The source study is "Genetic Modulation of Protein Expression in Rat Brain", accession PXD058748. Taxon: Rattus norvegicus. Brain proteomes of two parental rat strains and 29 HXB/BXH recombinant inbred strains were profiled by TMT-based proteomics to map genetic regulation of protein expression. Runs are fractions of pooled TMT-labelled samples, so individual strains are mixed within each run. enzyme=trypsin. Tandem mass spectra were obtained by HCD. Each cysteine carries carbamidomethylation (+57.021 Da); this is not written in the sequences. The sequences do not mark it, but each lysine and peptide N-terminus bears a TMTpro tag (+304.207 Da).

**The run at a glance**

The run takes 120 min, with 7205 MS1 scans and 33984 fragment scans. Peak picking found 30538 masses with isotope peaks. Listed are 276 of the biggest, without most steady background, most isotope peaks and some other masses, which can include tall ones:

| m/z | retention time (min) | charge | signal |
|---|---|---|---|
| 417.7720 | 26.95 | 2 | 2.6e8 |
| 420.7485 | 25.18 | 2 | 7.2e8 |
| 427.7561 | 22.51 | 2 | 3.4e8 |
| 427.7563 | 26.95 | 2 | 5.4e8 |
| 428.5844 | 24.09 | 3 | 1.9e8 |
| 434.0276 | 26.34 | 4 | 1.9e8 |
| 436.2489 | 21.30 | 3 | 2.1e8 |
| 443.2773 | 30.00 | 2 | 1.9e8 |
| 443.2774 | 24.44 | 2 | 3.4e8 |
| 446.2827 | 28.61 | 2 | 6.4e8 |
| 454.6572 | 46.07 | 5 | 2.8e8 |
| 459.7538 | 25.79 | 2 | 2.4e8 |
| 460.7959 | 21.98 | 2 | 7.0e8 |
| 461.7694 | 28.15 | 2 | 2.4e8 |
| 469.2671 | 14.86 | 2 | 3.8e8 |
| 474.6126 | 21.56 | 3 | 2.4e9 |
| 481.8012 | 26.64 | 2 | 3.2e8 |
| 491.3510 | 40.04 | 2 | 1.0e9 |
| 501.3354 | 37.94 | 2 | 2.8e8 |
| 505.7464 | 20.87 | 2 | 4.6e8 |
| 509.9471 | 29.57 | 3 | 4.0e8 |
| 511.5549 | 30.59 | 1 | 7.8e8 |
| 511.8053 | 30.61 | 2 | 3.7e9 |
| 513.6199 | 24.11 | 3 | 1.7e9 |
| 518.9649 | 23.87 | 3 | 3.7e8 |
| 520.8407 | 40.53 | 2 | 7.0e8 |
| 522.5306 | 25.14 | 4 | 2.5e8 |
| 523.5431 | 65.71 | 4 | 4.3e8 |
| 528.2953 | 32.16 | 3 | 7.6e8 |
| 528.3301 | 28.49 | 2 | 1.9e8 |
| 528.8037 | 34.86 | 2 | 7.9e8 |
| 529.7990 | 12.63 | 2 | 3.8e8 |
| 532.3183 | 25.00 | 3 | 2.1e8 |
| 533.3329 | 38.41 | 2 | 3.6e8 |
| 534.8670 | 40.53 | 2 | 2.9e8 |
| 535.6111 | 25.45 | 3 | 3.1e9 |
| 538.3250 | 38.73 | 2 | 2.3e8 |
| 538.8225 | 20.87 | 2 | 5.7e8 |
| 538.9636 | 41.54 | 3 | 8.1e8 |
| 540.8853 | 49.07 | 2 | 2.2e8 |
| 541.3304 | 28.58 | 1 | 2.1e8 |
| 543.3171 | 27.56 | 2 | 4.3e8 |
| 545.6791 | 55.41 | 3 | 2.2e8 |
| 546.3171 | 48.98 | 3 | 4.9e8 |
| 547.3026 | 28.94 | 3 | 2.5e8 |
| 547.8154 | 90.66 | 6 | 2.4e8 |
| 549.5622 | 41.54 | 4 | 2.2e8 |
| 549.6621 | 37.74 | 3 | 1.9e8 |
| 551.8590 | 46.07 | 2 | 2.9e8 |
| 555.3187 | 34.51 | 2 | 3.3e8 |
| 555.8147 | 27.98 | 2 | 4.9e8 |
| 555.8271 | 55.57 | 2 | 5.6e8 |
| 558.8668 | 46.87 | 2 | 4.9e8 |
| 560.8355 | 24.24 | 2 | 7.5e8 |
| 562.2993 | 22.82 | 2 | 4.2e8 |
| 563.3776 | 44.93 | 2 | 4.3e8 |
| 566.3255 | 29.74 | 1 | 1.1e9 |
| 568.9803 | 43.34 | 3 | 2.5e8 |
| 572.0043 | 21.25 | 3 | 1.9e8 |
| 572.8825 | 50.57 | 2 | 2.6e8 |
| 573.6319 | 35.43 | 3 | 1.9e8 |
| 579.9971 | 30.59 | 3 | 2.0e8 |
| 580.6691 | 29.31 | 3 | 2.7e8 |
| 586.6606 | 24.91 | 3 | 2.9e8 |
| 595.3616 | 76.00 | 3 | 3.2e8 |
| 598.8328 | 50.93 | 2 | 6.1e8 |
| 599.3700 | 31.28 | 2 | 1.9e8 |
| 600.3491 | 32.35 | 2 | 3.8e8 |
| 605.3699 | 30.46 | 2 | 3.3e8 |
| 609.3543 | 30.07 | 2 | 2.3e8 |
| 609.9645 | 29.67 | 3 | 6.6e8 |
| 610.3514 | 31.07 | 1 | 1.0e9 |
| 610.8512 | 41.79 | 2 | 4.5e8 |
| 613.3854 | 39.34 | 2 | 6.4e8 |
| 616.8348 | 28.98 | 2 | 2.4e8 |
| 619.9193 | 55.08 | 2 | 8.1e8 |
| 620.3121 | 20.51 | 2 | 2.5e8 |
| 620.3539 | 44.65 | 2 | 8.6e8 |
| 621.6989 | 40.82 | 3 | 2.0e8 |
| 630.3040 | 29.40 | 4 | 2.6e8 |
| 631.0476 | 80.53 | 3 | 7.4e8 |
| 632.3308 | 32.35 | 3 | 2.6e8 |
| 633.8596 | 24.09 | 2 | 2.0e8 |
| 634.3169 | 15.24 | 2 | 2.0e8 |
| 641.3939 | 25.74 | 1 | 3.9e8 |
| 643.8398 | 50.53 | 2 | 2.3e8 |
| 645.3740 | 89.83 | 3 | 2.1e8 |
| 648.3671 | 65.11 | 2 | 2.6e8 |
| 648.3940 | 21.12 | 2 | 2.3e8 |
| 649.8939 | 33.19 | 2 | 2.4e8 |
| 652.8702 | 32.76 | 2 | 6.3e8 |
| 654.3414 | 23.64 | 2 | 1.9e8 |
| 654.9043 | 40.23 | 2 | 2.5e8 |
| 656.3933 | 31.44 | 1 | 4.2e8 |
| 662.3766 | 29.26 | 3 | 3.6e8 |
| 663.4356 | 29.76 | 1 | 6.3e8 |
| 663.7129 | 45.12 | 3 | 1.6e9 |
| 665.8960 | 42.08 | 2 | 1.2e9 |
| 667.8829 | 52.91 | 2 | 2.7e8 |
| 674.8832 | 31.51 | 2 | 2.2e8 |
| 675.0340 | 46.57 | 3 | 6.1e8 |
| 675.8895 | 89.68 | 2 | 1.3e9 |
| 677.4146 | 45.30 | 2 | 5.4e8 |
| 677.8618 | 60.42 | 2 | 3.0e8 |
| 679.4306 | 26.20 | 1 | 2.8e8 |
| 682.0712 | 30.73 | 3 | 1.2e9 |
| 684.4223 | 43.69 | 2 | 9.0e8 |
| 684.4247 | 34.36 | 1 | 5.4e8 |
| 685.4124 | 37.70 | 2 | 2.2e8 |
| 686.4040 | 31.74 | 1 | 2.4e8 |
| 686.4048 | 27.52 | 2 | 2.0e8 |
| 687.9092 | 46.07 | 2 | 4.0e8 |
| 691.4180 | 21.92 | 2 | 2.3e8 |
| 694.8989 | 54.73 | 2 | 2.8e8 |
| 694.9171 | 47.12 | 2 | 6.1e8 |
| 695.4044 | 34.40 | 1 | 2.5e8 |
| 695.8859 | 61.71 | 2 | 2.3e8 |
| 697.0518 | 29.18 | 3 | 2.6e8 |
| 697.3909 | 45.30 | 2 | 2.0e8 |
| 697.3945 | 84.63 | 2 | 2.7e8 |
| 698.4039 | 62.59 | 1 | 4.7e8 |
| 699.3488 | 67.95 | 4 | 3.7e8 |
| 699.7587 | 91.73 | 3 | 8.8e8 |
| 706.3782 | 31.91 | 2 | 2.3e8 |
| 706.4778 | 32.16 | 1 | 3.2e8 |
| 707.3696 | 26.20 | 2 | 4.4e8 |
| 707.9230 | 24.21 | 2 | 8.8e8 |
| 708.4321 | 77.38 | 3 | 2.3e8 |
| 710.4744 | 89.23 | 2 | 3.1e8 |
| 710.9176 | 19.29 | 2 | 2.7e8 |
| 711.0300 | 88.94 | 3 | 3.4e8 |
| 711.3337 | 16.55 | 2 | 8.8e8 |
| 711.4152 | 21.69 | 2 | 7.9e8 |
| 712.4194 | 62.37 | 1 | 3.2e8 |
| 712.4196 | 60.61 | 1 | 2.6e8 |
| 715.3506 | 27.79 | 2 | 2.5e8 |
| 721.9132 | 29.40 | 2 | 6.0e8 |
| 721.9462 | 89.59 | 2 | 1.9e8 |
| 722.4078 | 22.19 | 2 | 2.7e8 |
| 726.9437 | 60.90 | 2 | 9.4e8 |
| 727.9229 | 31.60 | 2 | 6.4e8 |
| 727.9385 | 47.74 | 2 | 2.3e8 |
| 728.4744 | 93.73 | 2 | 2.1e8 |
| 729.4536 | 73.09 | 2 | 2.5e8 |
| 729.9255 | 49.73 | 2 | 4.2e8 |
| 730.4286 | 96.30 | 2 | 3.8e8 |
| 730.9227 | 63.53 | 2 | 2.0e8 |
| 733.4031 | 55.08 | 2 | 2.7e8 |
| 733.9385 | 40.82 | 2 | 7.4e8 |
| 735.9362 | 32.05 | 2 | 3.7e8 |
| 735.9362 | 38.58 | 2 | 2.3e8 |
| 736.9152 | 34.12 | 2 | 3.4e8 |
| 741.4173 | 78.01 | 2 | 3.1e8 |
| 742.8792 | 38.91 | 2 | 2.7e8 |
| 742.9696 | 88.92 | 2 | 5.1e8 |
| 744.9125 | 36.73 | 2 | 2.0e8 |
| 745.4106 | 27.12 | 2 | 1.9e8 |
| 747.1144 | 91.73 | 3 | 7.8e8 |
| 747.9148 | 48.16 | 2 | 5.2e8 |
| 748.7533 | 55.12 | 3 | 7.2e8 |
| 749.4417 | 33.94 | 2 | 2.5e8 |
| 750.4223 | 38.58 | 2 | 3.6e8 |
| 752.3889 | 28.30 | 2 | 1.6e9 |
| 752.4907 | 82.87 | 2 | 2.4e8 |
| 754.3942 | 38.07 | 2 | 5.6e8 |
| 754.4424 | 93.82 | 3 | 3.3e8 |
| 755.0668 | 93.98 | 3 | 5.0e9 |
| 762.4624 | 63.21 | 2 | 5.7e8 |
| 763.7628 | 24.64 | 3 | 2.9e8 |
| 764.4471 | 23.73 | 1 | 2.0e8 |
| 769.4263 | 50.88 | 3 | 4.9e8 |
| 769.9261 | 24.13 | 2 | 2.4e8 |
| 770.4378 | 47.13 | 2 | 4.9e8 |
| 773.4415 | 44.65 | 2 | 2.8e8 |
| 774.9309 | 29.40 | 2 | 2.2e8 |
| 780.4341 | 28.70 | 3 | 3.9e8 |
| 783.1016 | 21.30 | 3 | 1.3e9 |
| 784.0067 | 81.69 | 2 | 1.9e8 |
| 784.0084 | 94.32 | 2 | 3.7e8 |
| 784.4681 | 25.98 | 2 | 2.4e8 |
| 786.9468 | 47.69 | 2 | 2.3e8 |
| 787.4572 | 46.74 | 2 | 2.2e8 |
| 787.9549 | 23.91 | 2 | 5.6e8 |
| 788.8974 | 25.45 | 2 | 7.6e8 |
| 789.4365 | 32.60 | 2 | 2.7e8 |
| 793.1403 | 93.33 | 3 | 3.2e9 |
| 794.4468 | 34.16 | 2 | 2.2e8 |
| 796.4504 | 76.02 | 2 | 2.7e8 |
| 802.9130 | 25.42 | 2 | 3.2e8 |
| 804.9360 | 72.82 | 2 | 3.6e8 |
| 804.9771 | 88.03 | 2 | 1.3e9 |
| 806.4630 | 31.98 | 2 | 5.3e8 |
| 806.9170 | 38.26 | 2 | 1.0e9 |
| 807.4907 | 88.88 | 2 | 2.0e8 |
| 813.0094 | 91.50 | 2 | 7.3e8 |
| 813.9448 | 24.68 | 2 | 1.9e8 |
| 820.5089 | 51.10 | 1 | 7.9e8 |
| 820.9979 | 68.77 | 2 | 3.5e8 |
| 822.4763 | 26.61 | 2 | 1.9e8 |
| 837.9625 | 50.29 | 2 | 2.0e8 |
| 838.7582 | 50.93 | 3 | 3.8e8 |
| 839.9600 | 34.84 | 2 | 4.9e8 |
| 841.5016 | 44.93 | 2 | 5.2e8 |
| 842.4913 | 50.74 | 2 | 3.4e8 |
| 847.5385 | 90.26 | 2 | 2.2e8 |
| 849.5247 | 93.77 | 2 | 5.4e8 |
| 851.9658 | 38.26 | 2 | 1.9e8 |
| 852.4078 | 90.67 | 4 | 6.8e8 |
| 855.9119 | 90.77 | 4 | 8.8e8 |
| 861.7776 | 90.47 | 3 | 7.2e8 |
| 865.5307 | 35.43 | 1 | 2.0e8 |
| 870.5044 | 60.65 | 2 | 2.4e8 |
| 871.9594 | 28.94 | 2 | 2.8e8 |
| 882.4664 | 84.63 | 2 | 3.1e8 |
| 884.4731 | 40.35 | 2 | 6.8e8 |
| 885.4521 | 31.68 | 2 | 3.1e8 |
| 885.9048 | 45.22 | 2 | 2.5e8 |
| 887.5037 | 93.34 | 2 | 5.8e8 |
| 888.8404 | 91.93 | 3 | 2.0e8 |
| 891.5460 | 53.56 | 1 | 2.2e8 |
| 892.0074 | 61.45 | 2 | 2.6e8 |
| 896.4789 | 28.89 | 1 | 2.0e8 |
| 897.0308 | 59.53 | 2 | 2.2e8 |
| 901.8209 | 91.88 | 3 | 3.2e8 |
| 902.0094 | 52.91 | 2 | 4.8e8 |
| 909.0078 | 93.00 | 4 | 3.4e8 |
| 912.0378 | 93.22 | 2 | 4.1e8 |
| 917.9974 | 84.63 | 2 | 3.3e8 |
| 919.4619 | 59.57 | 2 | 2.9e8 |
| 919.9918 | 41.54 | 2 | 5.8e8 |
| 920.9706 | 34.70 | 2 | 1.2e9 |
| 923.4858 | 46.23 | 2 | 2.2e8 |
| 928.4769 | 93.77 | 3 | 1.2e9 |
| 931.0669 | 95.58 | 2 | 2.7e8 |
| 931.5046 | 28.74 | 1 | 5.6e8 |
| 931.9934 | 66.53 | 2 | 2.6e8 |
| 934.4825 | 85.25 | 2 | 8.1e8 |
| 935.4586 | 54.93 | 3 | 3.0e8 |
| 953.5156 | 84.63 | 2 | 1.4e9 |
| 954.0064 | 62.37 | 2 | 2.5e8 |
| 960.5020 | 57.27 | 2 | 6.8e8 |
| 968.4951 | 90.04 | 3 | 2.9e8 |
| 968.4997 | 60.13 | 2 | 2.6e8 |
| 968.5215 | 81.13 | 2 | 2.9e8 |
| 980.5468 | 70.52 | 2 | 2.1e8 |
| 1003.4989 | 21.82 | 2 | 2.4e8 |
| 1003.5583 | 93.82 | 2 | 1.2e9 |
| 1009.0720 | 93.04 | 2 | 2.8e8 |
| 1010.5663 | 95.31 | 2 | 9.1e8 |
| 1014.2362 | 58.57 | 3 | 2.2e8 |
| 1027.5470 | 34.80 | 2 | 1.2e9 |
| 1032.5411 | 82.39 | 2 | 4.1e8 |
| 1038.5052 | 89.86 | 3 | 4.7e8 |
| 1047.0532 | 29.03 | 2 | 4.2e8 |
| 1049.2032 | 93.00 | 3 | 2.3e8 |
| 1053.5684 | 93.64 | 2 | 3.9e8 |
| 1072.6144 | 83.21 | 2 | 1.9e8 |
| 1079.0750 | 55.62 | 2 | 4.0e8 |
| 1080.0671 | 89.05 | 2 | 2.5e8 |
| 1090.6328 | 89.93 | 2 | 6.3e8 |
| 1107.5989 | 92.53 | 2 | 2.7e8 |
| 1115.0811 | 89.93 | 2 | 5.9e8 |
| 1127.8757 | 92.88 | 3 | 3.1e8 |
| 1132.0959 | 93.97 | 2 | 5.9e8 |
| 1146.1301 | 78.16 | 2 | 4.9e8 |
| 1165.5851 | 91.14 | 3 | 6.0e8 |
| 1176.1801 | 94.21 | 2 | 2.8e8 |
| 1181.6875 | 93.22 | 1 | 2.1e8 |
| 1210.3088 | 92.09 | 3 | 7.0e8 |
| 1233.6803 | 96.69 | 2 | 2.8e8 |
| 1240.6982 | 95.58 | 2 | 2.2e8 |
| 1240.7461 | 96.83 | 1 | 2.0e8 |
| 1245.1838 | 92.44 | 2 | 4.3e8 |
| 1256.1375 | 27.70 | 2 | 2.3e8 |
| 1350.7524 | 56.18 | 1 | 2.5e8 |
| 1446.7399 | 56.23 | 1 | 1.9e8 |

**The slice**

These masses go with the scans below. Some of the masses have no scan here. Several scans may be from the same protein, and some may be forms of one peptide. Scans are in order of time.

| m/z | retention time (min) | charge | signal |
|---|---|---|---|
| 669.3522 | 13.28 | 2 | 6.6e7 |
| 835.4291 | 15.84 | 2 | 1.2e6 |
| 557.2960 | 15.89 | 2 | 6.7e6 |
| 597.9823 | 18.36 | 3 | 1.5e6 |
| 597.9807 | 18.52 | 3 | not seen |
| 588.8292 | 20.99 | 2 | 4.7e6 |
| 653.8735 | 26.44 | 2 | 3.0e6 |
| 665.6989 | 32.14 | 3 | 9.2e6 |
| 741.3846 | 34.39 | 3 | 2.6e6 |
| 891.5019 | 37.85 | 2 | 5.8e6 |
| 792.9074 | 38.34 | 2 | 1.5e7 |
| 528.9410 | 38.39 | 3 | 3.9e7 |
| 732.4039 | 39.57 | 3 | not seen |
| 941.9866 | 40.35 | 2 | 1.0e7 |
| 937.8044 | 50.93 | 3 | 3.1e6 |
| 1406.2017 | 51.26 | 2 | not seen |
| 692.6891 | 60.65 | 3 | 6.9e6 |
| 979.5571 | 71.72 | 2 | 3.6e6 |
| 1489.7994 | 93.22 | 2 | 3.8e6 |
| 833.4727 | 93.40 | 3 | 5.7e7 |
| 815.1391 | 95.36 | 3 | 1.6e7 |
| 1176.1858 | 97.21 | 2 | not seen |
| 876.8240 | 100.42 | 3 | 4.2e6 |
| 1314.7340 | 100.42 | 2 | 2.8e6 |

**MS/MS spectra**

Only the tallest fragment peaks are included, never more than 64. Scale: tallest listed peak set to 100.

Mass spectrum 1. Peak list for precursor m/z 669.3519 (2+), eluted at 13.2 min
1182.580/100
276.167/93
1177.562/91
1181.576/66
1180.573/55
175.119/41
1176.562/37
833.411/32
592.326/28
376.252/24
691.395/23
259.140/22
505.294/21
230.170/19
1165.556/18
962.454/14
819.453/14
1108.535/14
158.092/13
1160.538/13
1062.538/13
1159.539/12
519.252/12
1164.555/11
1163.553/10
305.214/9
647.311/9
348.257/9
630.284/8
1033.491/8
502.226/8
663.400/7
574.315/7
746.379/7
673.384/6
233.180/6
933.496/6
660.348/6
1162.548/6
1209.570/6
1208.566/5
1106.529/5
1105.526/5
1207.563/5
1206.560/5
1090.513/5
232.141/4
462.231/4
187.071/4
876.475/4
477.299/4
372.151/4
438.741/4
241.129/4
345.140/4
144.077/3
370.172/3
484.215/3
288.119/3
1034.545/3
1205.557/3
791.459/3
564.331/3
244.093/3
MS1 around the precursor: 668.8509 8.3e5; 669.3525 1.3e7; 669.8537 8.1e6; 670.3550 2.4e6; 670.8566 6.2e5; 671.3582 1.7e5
Proposed peptide: AESVQGGETR
Reliability: very high, 99%
Competing matches: nothing close
Source protein: E3 ubiquitin-protein ligase RNF14 (Rnf14, A6J3G1)
What each peak is:
y2 276.167
y1 175.119
y8 833.411
b3 592.326
b1 376.252
b4 691.395
y2-NH3 259.140
b2 505.294
y9 962.454
b5 819.453
y1-NH3 158.092
b8 1062.538
y5 519.252
tag ion 305.214
y6 647.311
a1 348.257
y6-NH3 630.284
y5-NH3 502.226
a4 663.400
b3-H2O 574.315
y7 746.379
b4-H2O 673.384
b7 933.496
parent-H2O 2+ 660.348
y4 462.231
internal GE 187.071
b6 876.475
a2 477.299
internal QGGE 372.151
internal GGET 345.140
internal GET 288.119
a8 1034.545
a5 791.459
a3 564.331
internal GGE 244.093

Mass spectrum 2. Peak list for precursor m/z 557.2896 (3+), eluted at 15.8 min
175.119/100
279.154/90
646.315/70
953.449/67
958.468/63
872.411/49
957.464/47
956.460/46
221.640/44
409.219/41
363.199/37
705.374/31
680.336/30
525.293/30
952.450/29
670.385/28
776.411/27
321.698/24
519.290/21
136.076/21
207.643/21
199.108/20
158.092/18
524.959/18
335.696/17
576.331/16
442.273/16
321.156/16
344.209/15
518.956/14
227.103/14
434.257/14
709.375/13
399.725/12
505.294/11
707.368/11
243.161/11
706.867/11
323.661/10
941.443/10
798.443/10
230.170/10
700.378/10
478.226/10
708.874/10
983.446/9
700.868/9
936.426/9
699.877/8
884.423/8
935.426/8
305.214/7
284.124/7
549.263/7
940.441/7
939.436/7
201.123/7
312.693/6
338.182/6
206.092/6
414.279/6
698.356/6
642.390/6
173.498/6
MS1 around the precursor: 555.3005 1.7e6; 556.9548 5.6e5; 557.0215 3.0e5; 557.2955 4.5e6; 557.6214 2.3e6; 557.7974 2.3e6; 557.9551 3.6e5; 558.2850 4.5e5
Proposed peptide: HDLQPEPADSTR
Reliability: high, 90%
Competing matches: nothing close
Source protein: Metal transporter (Cnnm3, D4ACK7)
What each peak is:
y1 175.119
b2 2+ 279.154
y6 646.315
y8 872.411
b1 2+ 221.640
y3 363.199
b3 670.385
y1-NH3 158.092
b3 2+ 335.696
b1 442.273
b4 2+ 399.725
y6 2+ 323.661
b4 798.443
y4 478.226
y9-NH3 983.446
tag ion 305.214
internal PAD 284.124
y5 549.263
a1 414.279
a3 642.390

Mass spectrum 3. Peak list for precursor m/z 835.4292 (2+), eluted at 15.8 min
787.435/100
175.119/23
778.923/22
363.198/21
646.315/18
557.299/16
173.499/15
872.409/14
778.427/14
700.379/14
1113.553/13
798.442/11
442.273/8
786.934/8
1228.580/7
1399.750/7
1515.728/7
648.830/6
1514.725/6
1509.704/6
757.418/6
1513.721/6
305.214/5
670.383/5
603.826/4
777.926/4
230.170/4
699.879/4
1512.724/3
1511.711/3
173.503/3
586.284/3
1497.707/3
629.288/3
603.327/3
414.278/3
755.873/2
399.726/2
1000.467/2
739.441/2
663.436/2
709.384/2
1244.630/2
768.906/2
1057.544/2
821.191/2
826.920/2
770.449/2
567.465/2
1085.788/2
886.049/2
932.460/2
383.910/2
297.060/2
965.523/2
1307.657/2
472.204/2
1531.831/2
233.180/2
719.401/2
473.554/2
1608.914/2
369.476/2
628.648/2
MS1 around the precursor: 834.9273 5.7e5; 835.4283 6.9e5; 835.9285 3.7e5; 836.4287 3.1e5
The same neutral mass as scan 2, at another charge and at about the same time. Recurring here: that scan's b1, b3, b4, y1, y3, y6 and y8.
Proposed peptide: HDLQPEPADSTR
Reliability: very high, 99%
Competing matches: nothing close
Source protein: Metal transporter (Cnnm3, D4ACK7)
What each peak is:
y1 175.119
y3 363.198
y6 646.315
b2 557.299
y8 872.409
y10 1113.553
b4 798.442
b1 442.273
y11 1228.580
tag ion 305.214
b3 670.383
y6-NH3 629.288
a1 414.278
y9 1000.467
parent-NH3 2+ 826.920
a4 770.449
b9 1307.657
internal PADST 472.204

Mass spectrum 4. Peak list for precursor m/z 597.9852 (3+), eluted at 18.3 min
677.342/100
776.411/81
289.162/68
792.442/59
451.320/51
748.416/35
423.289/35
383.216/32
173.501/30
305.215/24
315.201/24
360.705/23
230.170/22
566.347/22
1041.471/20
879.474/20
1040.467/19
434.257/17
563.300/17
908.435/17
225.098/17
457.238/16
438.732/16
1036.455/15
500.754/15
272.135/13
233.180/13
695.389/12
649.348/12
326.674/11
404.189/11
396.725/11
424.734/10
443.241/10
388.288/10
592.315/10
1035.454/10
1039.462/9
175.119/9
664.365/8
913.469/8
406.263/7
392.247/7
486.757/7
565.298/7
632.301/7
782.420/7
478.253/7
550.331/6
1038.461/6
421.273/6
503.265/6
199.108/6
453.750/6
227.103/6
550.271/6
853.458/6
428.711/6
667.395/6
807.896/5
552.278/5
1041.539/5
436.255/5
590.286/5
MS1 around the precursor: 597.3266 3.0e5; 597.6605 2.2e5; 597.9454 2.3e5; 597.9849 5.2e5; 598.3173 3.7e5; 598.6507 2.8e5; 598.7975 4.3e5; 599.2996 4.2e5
Proposed peptide: EENVHSPEDK
Reliability: very high, 99%
Competing matches: nothing close
Source protein: Transcriptional regulator ATRX (Atrx, A0A8I6GFB1)
What each peak is:
b3 677.342
b4 776.411
y4 792.442
y1 451.320
a4 748.416
tag ion 305.215
y2 566.347
y5 879.474
b1 434.257
b2 563.300
internal HS 225.098
b5 2+ 457.238
b6 2+ 500.754
y3 695.389
a3 649.348
y4 2+ 396.725
b5 913.469
a1 406.263
internal PE-CO 199.108
internal PE 227.103

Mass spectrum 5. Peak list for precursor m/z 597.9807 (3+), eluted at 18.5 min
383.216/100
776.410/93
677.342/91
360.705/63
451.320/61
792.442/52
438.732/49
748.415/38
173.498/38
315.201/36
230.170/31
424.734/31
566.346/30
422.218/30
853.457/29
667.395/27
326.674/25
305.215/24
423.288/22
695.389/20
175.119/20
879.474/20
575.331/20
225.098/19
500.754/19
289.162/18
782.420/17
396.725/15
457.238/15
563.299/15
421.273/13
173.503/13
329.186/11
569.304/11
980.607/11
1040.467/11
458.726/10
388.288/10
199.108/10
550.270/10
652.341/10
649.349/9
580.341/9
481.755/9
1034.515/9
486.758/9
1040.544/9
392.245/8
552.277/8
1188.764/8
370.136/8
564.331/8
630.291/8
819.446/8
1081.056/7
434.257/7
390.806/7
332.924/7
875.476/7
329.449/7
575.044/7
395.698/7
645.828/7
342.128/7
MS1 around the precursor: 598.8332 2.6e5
Same precursor as scan 4 and at about the same time. Shared peaks include scan 4's b5 2+, b6 2+, y1, y2, y3, y4, y4 2+ and y5.
Proposed peptide: EENVHSPEDK
Reliability: very high, 99%
Competing matches: nothing close
Source protein: Transcriptional regulator ATRX (Atrx, A0A8I6GFB1)
What each peak is:
b4 776.410
b3 677.342
y1 451.320
y4 792.442
a4 748.415
y2 566.346
tag ion 305.215
y3 695.389
y5 879.474
b6 2+ 500.754
y4 2+ 396.725
b5 2+ 457.238
b2 563.299
a3 649.349
b1 434.257
internal PED 342.128

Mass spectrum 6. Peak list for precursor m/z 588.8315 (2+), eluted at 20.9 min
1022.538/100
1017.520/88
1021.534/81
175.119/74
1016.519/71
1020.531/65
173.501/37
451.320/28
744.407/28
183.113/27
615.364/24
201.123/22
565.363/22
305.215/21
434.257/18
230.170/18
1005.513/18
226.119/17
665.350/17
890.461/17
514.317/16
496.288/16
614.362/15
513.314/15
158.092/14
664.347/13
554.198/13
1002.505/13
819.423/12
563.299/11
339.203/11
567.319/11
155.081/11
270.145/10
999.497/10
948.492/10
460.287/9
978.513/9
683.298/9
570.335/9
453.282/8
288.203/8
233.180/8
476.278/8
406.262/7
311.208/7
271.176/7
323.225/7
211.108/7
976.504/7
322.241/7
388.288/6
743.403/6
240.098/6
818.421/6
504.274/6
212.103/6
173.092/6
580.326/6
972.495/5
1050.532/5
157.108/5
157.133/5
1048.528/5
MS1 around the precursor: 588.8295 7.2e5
Proposed peptide: EETPGALR
Reliability: very high, 99%
Competing matches: nothing close
Source protein: RCG20240, isoform CRA_a (rCG_20240, A6JGQ3)
What each peak is:
y1 175.119
tag ion 305.215
b1 434.257
y5-NH3 496.288
y6 614.362
y5 513.314
y1-NH3 158.092
b3 664.347
b2 563.299
y2 288.203
a1 406.262
y2-NH3 271.176
y7 743.403
b5 818.421
y1-H2O 157.108

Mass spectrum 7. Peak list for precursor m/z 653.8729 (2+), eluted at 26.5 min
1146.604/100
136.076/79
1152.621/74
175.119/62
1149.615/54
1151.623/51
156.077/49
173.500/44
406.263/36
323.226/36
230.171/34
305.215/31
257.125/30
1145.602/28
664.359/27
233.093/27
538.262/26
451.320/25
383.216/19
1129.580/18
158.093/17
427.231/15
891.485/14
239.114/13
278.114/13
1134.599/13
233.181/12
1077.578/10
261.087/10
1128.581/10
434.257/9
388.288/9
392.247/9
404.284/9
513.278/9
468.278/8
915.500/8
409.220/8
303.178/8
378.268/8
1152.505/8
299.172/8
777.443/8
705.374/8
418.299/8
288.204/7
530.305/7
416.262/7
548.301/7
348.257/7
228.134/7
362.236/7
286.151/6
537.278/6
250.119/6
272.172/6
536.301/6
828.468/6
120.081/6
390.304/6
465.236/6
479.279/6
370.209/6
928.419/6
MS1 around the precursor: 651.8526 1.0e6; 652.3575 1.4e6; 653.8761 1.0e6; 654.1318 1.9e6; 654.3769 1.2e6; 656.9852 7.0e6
Proposed peptide: SSGQLNLAGR
Reliability: very high, 99%
Competing matches: nothing close
Source protein: Leucine rich repeat containing 40 (Lrrc40, A0A8I6GL58)
What each peak is:
y1 175.119
tag ion 305.215
b4 664.359
y1-NH3 158.093
b6 891.485
b1 392.247
y5-NH3 513.278
y9 915.500
y3 303.178
b5 777.443
y5 530.305
y4 416.262
y3-NH3 286.151
b3 536.301
y8 828.468
b2 479.279

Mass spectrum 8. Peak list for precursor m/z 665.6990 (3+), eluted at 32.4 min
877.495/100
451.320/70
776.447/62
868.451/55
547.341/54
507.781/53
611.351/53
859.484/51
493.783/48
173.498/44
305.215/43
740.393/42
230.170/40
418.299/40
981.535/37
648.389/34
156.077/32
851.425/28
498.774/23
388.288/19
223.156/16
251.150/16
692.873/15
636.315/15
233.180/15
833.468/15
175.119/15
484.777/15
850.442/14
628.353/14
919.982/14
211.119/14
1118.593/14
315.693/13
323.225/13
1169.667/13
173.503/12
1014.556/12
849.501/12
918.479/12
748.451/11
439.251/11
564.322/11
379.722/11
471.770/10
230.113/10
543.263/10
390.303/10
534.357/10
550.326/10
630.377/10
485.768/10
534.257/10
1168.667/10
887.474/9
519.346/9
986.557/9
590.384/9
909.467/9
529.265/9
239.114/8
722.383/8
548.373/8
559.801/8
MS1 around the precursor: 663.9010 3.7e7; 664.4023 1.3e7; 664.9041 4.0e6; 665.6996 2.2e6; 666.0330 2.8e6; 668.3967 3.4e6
Proposed peptide: LETQTHIQECK
Reliability: very high, 99%
Competing matches: nothing close
Source protein: Mucolipin TRP cation channel 1 (Mcoln1, D3ZRF9)
What each peak is:
b5 877.495
y1 451.320
b4 776.447
y4 868.451
b2 547.341
b6 2+ 507.781
y2 611.351
b5-H2O 859.484
tag ion 305.215
y3 740.393
b1 418.299
y5 981.535
b3 648.389
y4-NH3 851.425
b6-H2O 2+ 498.774
internal HI-CO 223.156
internal HI 251.150
b9 2+ 692.873
y4-H2O 850.442
b8 2+ 628.353
internal TH-CO 211.119
y6 1118.593
b6 1014.556
a5 849.501
a4 748.451
b7 2+ 564.322
internal TQ 230.113
a1 390.303
b3-H2O 630.377
a2 519.346
a6 986.557
internal TH 239.114
y3-H2O 722.383
y6 2+ 559.801

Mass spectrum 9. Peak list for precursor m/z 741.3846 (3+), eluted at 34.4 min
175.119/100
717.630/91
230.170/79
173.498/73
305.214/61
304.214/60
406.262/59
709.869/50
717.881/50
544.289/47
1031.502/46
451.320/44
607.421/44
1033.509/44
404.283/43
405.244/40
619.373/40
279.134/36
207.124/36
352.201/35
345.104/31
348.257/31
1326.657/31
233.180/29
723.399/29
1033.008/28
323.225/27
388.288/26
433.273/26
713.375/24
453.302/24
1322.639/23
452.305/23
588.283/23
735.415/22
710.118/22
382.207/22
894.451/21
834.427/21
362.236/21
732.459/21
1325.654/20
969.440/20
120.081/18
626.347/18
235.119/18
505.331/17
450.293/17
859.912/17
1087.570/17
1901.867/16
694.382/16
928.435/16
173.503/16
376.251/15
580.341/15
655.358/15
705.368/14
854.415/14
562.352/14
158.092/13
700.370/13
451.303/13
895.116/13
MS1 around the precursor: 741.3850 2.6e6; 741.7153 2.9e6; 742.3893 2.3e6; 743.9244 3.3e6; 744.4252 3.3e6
Proposed peptide: TVGGICQDYDSDKR
Reliability: very high, 99%
Competing matches: nothing close
Source protein: Copine-6 (Cpne6, A6KH05)
What each peak is:
y1 175.119
tag ion 305.214
y2 2+ 304.214
b1 406.262
y6 2+ 544.289
y2 607.421
y4 2+ 405.244
b4 619.373
b5 732.459
b2 505.331
y6 1087.570
b3 562.352
y1-NH3 158.092

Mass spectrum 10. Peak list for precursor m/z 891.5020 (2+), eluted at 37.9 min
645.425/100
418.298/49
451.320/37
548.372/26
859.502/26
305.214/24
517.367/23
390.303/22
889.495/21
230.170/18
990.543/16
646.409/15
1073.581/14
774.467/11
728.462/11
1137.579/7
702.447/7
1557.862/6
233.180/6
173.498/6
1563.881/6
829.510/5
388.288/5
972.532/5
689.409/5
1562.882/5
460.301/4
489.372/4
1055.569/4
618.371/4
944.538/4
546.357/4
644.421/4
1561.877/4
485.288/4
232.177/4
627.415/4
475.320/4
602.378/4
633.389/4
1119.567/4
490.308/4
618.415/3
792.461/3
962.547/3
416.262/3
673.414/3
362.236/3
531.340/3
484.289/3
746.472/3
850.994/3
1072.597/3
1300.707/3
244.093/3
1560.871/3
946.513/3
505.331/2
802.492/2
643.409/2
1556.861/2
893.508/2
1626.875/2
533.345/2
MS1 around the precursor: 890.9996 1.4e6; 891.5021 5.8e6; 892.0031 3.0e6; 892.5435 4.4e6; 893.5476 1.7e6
Proposed peptide: IVEQDTM[Oxidation]PPK
Reliability: very high, 99%
Competing matches: nothing close
Source protein: RNA helicase (Ddx3y, A0A8I6A7A4)
What each peak is:
y3 645.425
b1 418.298
y1 451.320
y2 548.372
parent-CH4SO 2+ 859.502
tag ion 305.214
b2 517.367
a1 390.303
b5 889.495
b6 990.543
b3 646.409
b7-CH4SO 1073.581
b4 774.467
y4-CH4SO 728.462
b7 1137.579
y5-CH4SO 829.510
b6-H2O 972.532
a2 489.372
y6-CH4SO 944.538
y3-H2O 627.415
b7-H2O 1119.567
a3 618.415
y4 792.461
a6 962.547
y2-NH3 531.340
a4 746.472
y7-CH4SO 1072.597
y9-CH4SO 1300.707
internal QD 244.093
y5 893.508

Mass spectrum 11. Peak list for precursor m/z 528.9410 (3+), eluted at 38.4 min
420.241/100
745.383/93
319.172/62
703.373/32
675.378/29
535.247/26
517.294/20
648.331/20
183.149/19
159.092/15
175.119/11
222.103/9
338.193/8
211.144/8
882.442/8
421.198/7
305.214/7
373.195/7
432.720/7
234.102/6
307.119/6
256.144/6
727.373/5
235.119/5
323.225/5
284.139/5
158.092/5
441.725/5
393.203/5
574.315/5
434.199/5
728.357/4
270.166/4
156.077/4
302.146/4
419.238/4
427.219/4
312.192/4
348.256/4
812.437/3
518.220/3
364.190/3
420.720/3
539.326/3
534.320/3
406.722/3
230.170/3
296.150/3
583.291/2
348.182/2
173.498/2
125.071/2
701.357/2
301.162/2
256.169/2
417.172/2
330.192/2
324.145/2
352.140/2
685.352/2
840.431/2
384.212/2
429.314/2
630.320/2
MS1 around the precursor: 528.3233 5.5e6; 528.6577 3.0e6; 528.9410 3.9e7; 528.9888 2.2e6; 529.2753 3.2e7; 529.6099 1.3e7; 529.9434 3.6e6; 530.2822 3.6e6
Proposed peptide: DPWHPLTDGSR
Reliability: very high, 99%
Competing matches: nothing close
Source protein: Chronophin (Pdxp, Q8VD52)
What each peak is:
b1 420.241
y7 745.383
y3 319.172
b3 703.373
a3 675.378
y5 535.247
b2 517.294
y6 648.331
internal PL-CO 183.149
imm(W) 159.092
y1 175.119
internal PL 211.144
y8 882.442
internal PWH 421.198
tag ion 305.214
y7 2+ 373.195
y8-H2O 2+ 432.720
internal PW-CO 256.144
y7-H2O 727.373
internal HP 235.119
internal PW 284.139
y1-NH3 158.092
y8 2+ 441.725
y4 434.199
y7-NH3 728.357
y3-NH3 302.146
internal PLTD 427.219
internal PLT 312.192
a4 812.437
y5-NH3 518.220
y7-H2O 2+ 364.190
b4 2+ 420.720
internal WH-CO 296.150
y10 2+ 583.291
y3-H2O 301.162
y4-NH3 417.172
internal WH 324.145
b4 840.431
y6-H2O 630.320

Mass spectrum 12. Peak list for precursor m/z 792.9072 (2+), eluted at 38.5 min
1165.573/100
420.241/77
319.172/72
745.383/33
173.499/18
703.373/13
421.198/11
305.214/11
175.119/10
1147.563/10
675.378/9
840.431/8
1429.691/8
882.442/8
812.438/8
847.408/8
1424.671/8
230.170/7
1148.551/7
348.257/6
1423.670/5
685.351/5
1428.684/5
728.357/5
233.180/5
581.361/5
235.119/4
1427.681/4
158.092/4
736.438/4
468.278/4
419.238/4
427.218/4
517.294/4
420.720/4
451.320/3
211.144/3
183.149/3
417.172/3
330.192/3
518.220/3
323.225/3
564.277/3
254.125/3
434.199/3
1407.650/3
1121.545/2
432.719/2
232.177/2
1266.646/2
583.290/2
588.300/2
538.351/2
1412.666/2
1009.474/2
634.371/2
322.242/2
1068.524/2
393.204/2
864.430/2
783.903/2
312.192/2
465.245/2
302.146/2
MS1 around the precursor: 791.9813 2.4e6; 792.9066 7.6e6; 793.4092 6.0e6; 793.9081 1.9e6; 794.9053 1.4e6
Same neutral mass as scan 11, at another charge and at about the same time. The peaks in common include that scan's b3, b4, y1, y3, y4, y7, y8 and y10 2+.
Proposed peptide: DPWHPLTDGSR
Reliability: very high, 99%
Competing matches: nothing close
Source protein: Chronophin (Pdxp, Q8VD52)
What each peak is:
y10 1165.573
b1 420.241
y3 319.172
y7 745.383
b3 703.373
internal PWH 421.198
tag ion 305.214
y1 175.119
y10-H2O 1147.563
a3 675.378
b4 840.431
y8 882.442
a4 812.438
y10-NH3 1148.551
y7-NH3 728.357
internal HP 235.119
y1-NH3 158.092
internal PLTD 427.218
b2 517.294
internal PL 211.144
internal PL-CO 183.149
y4-NH3 417.172
y5-NH3 518.220
y4 434.199
y8-H2O 2+ 432.719
b8 1266.646
y10 2+ 583.290
y9 1068.524
y8-H2O 864.430
parent-H2O 2+ 783.903
internal PLT 312.192
y3-NH3 302.146

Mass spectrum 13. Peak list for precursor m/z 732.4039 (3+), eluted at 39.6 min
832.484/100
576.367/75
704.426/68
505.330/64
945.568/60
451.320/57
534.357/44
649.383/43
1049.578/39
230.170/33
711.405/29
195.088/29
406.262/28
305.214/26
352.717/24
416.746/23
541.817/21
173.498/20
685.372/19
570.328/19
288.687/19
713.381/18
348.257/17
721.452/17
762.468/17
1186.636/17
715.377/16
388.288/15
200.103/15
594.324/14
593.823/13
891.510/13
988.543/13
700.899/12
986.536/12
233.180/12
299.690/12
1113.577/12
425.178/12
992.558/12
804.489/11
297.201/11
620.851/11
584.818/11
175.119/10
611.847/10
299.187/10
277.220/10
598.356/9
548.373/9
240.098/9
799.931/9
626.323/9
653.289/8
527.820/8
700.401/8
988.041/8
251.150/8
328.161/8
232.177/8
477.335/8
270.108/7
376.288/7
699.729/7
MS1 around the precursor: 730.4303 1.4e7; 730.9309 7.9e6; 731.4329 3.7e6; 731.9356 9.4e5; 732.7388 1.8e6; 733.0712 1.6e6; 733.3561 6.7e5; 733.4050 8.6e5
Proposed peptide: TVAQQIHGTEIDM[Oxidation]K
Reliability: very high, 99%
Competing matches: nothing close
Source protein: Guanylate cyclase soluble subunit beta-1 (Gucy1b1, P20595)
What each peak is:
b5 832.484
b3 576.367
b4 704.426
b2 505.330
b6 945.568
y1 451.320
y2-CH4SO 534.357
y3-CH4SO 649.383
y7-CH4SO 1049.578
internal HG 195.088
b1 406.262
tag ion 305.214
b7 2+ 541.817
b10 2+ 685.372
b8 2+ 570.328
y3 713.381
y4-CH4SO 762.468
y8-CH4SO 1186.636
internal AQ 200.103
y5-CH4SO 891.510
y7 1113.577
internal HGTE 425.178
y6-CH4SO 992.558
a5 804.489
b9 2+ 620.851
b9-H2O 2+ 611.847
y2 598.356
a3 548.373
internal IH 251.150
internal AQQ 328.161
a2 477.335

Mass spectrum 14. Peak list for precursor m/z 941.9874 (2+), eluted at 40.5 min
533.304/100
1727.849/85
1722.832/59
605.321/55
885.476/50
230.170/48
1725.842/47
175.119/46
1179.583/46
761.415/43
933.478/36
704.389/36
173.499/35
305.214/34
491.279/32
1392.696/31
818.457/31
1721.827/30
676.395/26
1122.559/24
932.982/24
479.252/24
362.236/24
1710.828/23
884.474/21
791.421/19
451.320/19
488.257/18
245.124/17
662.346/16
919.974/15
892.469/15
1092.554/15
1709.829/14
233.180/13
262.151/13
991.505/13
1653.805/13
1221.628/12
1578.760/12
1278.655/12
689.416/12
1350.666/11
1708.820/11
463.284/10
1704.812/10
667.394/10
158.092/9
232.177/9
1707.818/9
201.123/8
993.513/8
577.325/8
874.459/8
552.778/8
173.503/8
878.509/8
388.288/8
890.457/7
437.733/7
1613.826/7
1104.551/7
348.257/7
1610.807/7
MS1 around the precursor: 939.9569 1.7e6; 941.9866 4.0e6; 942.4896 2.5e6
Proposed peptide: GENVSTTEVEGTLSR
Reliability: very high, 99%
Competing matches: nothing close
Source protein: Arachidonate--CoA ligase (Slc27a4, A6JTS4)
What each peak is:
y5 533.304
b3 605.321
y1 175.119
y11 1179.583
y7 761.415
parent-NH3 2+ 933.478
b4 704.389
tag ion 305.214
b2 491.279
y13 1392.696
a4 676.395
b8 1122.559
parent-H2O 2+ 932.982
b1 362.236
b5 791.421
y2-NH3 245.124
y6 662.346
b6 892.469
y10 1092.554
y2 262.151
y9 991.505
b9 1221.628
y12 1278.655
b10 1350.666
a2 463.284
y1-NH3 158.092
internal LS 201.123
b7 993.513
a3 577.325
b6-H2O 874.459
y8 890.457
b8-H2O 1104.551

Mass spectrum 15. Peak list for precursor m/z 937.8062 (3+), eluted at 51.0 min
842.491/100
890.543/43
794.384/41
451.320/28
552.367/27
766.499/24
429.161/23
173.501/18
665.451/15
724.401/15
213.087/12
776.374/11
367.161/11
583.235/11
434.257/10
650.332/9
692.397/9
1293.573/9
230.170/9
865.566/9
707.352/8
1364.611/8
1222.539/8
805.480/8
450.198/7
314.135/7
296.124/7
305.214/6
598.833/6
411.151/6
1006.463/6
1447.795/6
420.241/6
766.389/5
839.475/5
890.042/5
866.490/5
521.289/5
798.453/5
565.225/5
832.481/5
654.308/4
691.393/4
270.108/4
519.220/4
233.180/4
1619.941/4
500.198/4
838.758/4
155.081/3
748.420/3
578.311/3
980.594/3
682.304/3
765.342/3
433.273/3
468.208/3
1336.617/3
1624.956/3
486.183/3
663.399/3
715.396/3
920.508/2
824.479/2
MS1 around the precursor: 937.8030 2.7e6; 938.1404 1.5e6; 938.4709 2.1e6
Proposed peptide: ESEGSPDTDAAPGPDTDVTLTK
Reliability: very high, 99%
Competing matches: nothing close
Source protein: Microtubule-associated protein 4 (Map4, Q5M7W5)
What each peak is:
b5 794.384
y1 451.320
y2 552.367
y4 766.499
internal PDTD 429.161
y3 665.451
y11 2+ 724.401
b5-H2O 776.374
internal PGPD 367.161
internal PGPDTD 583.235
b1 434.257
b3 650.332
b10 1293.573
y5 865.566
b4 707.352
b11 1364.611
b9 1222.539
internal PDT 314.135
internal PDT-H2O 296.124
tag ion 305.214
y8 2+ 598.833
b7 1006.463
y11 1447.795
a5 766.389
b2 521.289
internal GPD 270.108
internal PDTDA 500.198
y6 980.594
internal PGPDT 468.208
a11 1336.617
y11-H2O 2+ 715.396

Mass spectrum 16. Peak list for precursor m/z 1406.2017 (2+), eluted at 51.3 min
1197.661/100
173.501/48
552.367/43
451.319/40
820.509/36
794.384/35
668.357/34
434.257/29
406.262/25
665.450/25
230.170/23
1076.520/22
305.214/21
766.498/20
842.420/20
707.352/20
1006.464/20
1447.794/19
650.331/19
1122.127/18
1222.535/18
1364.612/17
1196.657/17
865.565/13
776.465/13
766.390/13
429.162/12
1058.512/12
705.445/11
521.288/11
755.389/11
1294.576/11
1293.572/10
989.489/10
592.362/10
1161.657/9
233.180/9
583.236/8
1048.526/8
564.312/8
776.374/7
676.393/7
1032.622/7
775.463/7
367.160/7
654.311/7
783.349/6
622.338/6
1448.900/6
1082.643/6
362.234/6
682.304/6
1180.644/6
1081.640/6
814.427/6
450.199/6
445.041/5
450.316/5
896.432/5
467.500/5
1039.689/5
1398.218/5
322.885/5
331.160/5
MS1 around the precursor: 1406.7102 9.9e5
Same neutral mass as scan 15, in a different charge state and at about the same time. Shared peaks include that scan's b10, b11, y1, y2, y3, y4, y5 and y11.
Proposed peptide: ESEGSPDTDAAPGPDTDVTLTK
Reliability: very high, 99%
Competing matches: nothing close
Source protein: Microtubule-associated protein 4 (Map4, Q5M7W5)
What each peak is:
y2 552.367
y1 451.319
b5 794.384
b1 434.257
a1 406.262
y3 665.450
tag ion 305.214
y4 766.498
b4 707.352
b7 1006.464
y11 1447.794
b3 650.331
b9 1222.535
b11 1364.612
y8 1196.657
y5 865.565
a5 766.390
internal PDTD 429.162
b2 521.288
b10 isotope 1294.576
b10 1293.572
internal PGPDTD 583.236
b5-H2O 776.374
internal PGPD 367.160
a3 622.338
y7 isotope 1082.643
y7 1081.640

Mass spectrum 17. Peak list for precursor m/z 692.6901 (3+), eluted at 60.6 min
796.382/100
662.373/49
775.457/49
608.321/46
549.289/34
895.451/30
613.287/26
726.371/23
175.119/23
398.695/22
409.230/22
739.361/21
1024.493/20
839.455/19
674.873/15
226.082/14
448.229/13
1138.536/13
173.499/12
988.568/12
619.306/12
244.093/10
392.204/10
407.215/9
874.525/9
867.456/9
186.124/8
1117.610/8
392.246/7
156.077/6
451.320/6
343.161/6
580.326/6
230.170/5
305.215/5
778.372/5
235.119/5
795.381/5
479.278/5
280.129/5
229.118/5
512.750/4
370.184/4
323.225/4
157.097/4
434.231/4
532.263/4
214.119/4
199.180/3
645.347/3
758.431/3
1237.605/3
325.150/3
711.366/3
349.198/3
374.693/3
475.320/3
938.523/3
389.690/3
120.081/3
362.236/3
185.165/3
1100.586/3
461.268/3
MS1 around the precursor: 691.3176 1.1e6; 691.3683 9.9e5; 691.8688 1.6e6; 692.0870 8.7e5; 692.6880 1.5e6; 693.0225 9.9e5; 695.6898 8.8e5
Proposed peptide: SSEMGVENVILGM[Oxidation]PHR
Reliability: very high, 99%
Competing matches: nothing close
Source protein: 2-oxoglutarate dehydrogenase-like, mitochondrial (Ogdhl, D3ZQD3)
What each peak is:
b5 796.382
y6-CH4SO 662.373
y7-CH4SO 775.457
b3 608.321
y5-CH4SO 549.289
b6 895.451
y5 613.287
y6 726.371
y1 175.119
y3 409.230
b4 739.361
b7 1024.493
y7 839.455
internal EN-H2O 226.082
b8 1138.536
y9-CH4SO 988.568
internal EN 244.093
y3-NH3 392.204
y8-CH4SO 874.525
a6 867.456
internal NV-CO 186.124
y10-CH4SO 1117.610
b1 392.246
internal VEN 343.161
a3 580.326
tag ion 305.215
b5-H2O 778.372
internal PH 235.119
b2 479.278
internal VE 229.118
internal GV 157.097
internal NV 214.119
b9 1237.605
internal VEN-H2O 325.150
a4 711.366
y8 938.523
b2-H2O 461.268

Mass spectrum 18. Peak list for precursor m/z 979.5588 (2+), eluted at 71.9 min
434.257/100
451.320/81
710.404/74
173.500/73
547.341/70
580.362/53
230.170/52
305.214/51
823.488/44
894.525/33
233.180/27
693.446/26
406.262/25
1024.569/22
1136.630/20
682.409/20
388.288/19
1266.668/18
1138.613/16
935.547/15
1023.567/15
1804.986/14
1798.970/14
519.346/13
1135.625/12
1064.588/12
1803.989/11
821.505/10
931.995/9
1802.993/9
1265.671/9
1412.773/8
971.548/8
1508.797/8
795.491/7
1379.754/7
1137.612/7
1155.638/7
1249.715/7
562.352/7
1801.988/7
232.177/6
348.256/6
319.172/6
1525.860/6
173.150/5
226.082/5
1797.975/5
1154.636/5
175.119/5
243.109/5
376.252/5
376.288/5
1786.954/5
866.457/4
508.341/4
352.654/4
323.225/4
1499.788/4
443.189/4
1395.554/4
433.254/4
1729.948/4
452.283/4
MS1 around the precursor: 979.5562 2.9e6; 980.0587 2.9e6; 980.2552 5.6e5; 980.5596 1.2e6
Proposed peptide: ELYLAENQIEK
Reliability: very high, 99%
Competing matches: nothing close
Source protein: Leucine rich repeat containing 40 (Lrrc40, A0A8I6GL58)
What each peak is:
b1 434.257
y1 451.320
b3 710.404
b2 547.341
y2 580.362
tag ion 305.214
b4 823.488
b5 894.525
y3 693.446
a1 406.262
a3 682.409
y5 935.547
b6 1023.567
a2 519.346
y7 1135.625
y6 1064.588
y4 821.505
b8 1265.671
a4 795.491
b7 1137.612
y2-H2O 562.352
internal NQ 243.109
internal AENQ 443.189

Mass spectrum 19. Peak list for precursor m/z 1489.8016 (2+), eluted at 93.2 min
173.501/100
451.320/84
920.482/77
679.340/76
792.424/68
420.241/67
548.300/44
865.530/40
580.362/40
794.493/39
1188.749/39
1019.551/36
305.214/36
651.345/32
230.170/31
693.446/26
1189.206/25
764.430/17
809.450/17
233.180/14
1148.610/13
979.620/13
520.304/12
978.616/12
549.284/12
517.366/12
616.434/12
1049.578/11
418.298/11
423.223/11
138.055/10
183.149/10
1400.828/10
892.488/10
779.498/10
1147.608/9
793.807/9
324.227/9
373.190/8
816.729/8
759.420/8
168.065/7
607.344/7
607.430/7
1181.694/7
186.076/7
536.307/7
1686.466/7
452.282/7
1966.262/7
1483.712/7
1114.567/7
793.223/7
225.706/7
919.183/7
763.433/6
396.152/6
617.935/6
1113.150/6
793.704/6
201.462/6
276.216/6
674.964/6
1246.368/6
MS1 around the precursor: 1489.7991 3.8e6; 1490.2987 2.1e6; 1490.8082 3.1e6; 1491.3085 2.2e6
Proposed peptide: DQMLQVQNSTEPDPLLATLEK
Reliability: very high, 99%
Competing matches: nothing close
Source protein: Protein phosphatase 6, regulatory subunit 3 (Ppp6r3, A0ABK0LZ23)
What each peak is:
y1 451.320
b5 920.482
b3 679.340
b4 792.424
b1 420.241
b2 548.300
y5 865.530
y2 580.362
y4 794.493
y8 1188.749
b6 1019.551
tag ion 305.214
a3 651.345
y3 693.446
a4 764.430
y6 isotope 979.620
a2 520.304
y6 978.616
internal PDPL 423.223
y10 1400.828
a5 892.488
b7 1147.608
internal PLL 324.227
internal QML 373.190
internal PDPLLA 607.344
internal PDPLL 536.307

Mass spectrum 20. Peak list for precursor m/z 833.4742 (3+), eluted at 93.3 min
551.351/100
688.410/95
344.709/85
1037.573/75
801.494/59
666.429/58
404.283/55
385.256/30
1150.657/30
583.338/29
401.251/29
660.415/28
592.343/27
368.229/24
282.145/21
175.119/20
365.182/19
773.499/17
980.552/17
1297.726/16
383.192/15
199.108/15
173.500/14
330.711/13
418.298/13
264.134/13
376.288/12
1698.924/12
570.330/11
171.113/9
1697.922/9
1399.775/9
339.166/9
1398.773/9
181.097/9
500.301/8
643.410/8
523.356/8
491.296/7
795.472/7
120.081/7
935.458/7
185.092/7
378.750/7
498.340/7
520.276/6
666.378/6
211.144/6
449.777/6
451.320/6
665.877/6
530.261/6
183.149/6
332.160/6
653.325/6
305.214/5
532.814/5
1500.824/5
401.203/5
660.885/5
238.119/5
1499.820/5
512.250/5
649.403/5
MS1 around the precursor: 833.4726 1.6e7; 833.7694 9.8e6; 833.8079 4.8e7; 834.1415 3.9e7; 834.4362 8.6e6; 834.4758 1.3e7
Proposed peptide: VFHLPTTTFIGGQEPALPLR
Reliability: very high, 99%
Competing matches: nothing close
Source protein: 2-oxoglutarate dehydrogenase complex component E1 (Ogdh, Q5XI78)
What each peak is:
b2 551.351
b3 688.410
b3 2+ 344.709
y10 1037.573
b4 801.494
y6 666.429
b1 404.283
y3 385.256
y11 1150.657
b4 2+ 401.251
a3 660.415
b8-H2O 2+ 592.343
y3-NH3 368.229
y1 175.119
a4 773.499
y9 980.552
y12 1297.726
internal PT 199.108
a1 376.288
y16 isotope 1698.924
internal IG 171.113
y16 1697.922
y13 isotope 1399.775
y13 1398.773
internal PT-H2O 181.097
b6 2+ 500.301
a2 523.356
b6-H2O 2+ 491.296
y7 795.472
imm(F) 120.081
y4 498.340
b9-H2O 2+ isotope 666.378
internal LP 211.144
b5 2+ 449.777
b9-H2O 2+ 665.877
internal LP-CO 183.149
tag ion 305.214
y14 isotope 1500.824
internal PTTT 401.203
y14 1499.820
y6-NH3 649.403

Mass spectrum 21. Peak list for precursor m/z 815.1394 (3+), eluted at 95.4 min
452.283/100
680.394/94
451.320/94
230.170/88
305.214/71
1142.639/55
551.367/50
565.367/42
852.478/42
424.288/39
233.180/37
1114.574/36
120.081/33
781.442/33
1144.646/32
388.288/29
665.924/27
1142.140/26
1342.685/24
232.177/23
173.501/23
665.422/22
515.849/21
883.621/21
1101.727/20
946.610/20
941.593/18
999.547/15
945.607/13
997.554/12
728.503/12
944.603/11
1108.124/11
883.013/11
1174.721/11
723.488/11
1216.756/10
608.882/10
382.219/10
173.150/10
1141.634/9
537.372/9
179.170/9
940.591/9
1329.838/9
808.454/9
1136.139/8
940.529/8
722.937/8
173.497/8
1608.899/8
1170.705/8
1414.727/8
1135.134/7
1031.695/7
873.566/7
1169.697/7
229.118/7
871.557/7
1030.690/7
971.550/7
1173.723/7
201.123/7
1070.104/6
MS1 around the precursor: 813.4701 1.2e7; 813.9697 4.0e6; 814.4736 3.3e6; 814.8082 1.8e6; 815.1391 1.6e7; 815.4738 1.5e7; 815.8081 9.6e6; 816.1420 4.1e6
Proposed peptide: FLDTAFDLDAFKK
Reliability: very high, 99%
Competing matches: nothing close
Source protein: 2-oxoglutarate dehydrogenase complex component E1 (Ogdh, Q5XI78)
What each peak is:
b1 452.283
b3 680.394
y1 451.320
tag ion 305.214
y4 2+ 551.367
b2 565.367
b5 852.478
a1 424.288
b7 1114.574
imm(F) 120.081
b4 781.442
y6 2+ isotope 665.924
b9 1342.685
y6 2+ 665.422
y3 2+ 515.849
y2 883.621
y4 1101.727
b6 999.547
y5 1216.756
y5 2+ 608.882
a2 537.372
y6 1329.838
y7 2+ 722.937
y3 isotope 1031.695
internal LD 229.118
y3 1030.690
a6 971.550
internal LD-CO 201.123

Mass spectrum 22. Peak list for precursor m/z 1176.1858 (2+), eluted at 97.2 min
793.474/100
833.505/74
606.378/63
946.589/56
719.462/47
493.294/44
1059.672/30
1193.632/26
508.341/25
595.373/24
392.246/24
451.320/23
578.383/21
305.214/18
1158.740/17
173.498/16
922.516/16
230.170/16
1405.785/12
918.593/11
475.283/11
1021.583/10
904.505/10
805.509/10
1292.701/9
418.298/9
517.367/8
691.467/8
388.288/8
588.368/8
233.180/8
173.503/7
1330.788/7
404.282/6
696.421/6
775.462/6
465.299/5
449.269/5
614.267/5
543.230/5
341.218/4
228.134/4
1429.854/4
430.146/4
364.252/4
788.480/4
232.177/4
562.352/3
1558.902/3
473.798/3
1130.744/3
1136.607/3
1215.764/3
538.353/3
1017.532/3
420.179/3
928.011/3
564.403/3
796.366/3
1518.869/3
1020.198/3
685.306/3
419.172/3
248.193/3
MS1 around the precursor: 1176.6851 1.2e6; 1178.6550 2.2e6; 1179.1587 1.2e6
Proposed peptide: STIINILVGDVEPTSGK
Reliability: very high, 99%
Competing matches: nothing close
Source protein: Cholesterol transporter ABCA5 (Abca5, Q8CF82)
What each peak is:
y5 793.474
b5 833.505
b3 606.378
b6 946.589
b4 719.462
b2 493.294
b7 1059.672
y9 1193.632
y2 508.341
y3 595.373
b1 392.246
y1 451.320
a3 578.383
tag ion 305.214
b8 1158.740
y6 922.516
y11 1405.785
a6 918.593
b2-H2O 475.283
y7 1021.583
y6-H2O 904.505
a5 805.509
y10 1292.701
a4 691.467
b3-H2O 588.368
b10 1330.788
y4 696.421
y5-H2O 775.462
a2 465.299
internal IIN 341.218
internal IN 228.134
b11 1429.854
a1 364.252
b12 1558.902
a8 1130.744
y8 1136.607
b9 1215.764
y12 1518.869

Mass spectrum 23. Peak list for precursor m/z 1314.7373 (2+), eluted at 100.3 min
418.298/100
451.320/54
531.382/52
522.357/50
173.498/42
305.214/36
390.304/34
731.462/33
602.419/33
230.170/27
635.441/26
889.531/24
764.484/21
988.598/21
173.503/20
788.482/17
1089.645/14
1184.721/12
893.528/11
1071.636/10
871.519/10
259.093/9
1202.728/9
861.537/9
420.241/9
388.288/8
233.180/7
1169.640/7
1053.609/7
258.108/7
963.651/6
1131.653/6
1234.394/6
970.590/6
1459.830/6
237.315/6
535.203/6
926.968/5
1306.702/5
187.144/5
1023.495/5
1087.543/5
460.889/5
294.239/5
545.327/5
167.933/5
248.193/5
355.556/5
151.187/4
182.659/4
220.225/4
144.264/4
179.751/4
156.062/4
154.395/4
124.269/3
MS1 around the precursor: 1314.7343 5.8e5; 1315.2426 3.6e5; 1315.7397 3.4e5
Proposed peptide: LIAEGTVTLQEFEEEIAK
Reliability: very high, 99%
Competing matches: nothing close
Source protein: 2-oxoglutarate dehydrogenase-like, mitochondrial (Ogdhl, D3ZQD3)
What each peak is:
b1 418.298
y1 451.320
b2 531.382
y2 522.357
tag ion 305.214
a1 390.304
b4 731.462
b3 602.419
y3 635.441
b6 889.531
y4 764.484
b7 988.598
b5 788.482
b8 1089.645
b9-H2O 1184.721
y5 893.528
b8-H2O 1071.636
b6-H2O 871.519
internal EE 259.093
b9 1202.728
a6 861.537
y7 1169.640
internal QE 258.108
b7-H2O 970.590
b11 1459.830
internal EFEE 535.203

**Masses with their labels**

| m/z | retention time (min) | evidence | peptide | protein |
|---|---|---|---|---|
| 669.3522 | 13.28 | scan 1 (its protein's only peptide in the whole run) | AESVQGGETR | Rnf14 (rests on one peptide) |
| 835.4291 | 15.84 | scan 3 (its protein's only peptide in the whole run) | HDLQPEPADSTR | Cnnm3 (rests on one peptide) |
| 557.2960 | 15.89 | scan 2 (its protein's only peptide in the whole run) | HDLQPEPADSTR | Cnnm3 (rests on one peptide) |
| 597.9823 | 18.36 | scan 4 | EENVHSPEDK | Atrx |
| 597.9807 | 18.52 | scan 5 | EENVHSPEDK | Atrx |
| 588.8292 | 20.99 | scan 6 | EETPGALR | RCG20240, isoform CRA_a (A6JGQ3) |
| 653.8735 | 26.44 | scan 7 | SSGQLNLAGR | Lrrc40 |
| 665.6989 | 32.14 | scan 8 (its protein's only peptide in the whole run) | LETQTHIQECK | Mcoln1 (rests on one peptide) |
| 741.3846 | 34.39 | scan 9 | TVGGICQDYDSDKR | Cpne6 |
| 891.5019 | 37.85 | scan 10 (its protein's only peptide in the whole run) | IVEQDTM[Oxidation]PPK | Ddx3y (rests on one peptide) |
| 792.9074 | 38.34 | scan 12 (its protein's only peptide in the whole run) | DPWHPLTDGSR | Pdxp (rests on one peptide) |
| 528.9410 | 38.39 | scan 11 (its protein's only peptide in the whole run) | DPWHPLTDGSR | Pdxp (rests on one peptide) |
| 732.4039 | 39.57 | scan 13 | TVAQQIHGTEIDM[Oxidation]K | Gucy1b1 |
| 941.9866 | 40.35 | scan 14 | GENVSTTEVEGTLSR | Slc27a4 |
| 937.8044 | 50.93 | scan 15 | ESEGSPDTDAAPGPDTDVTLTK | Map4 |
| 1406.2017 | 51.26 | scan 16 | ESEGSPDTDAAPGPDTDVTLTK | Map4 |
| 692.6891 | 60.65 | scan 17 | SSEMGVENVILGM[Oxidation]PHR | Ogdhl |
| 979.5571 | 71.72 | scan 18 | ELYLAENQIEK | Lrrc40 |
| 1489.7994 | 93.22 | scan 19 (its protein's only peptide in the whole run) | DQMLQVQNSTEPDPLLATLEK | Ppp6r3 (rests on one peptide) |
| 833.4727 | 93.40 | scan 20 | VFHLPTTTFIGGQEPALPLR | Ogdh |
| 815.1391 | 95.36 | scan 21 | FLDTAFDLDAFKK | Ogdh |
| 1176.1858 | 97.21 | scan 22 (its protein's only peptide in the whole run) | STIINILVGDVEPTSGK | Abca5 (rests on one peptide) |
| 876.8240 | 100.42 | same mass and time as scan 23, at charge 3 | LIAEGTVTLQEFEEEIAK | Ogdhl |
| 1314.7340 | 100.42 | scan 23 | LIAEGTVTLQEFEEEIAK | Ogdhl |

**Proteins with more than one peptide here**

- Scans 7 and 18: 2 peptides of Leucine rich repeat containing 40 (Lrrc40, A0A8I6GL58). These scans cover residues 37-46 and 269-279 of its 602 residues.
- Scans 17 and 23: 2 peptides of 2-oxoglutarate dehydrogenase-like, mitochondrial (Ogdhl, D3ZQD3). These scans cover residues 284-299 and 531-548 of its 1010 residues.
- Scans 20 and 21: 2 peptides of 2-oxoglutarate dehydrogenase complex component E1 (Ogdh, Q5XI78). These scans cover residues 185-204 and 1009-1021 of its 1023 residues.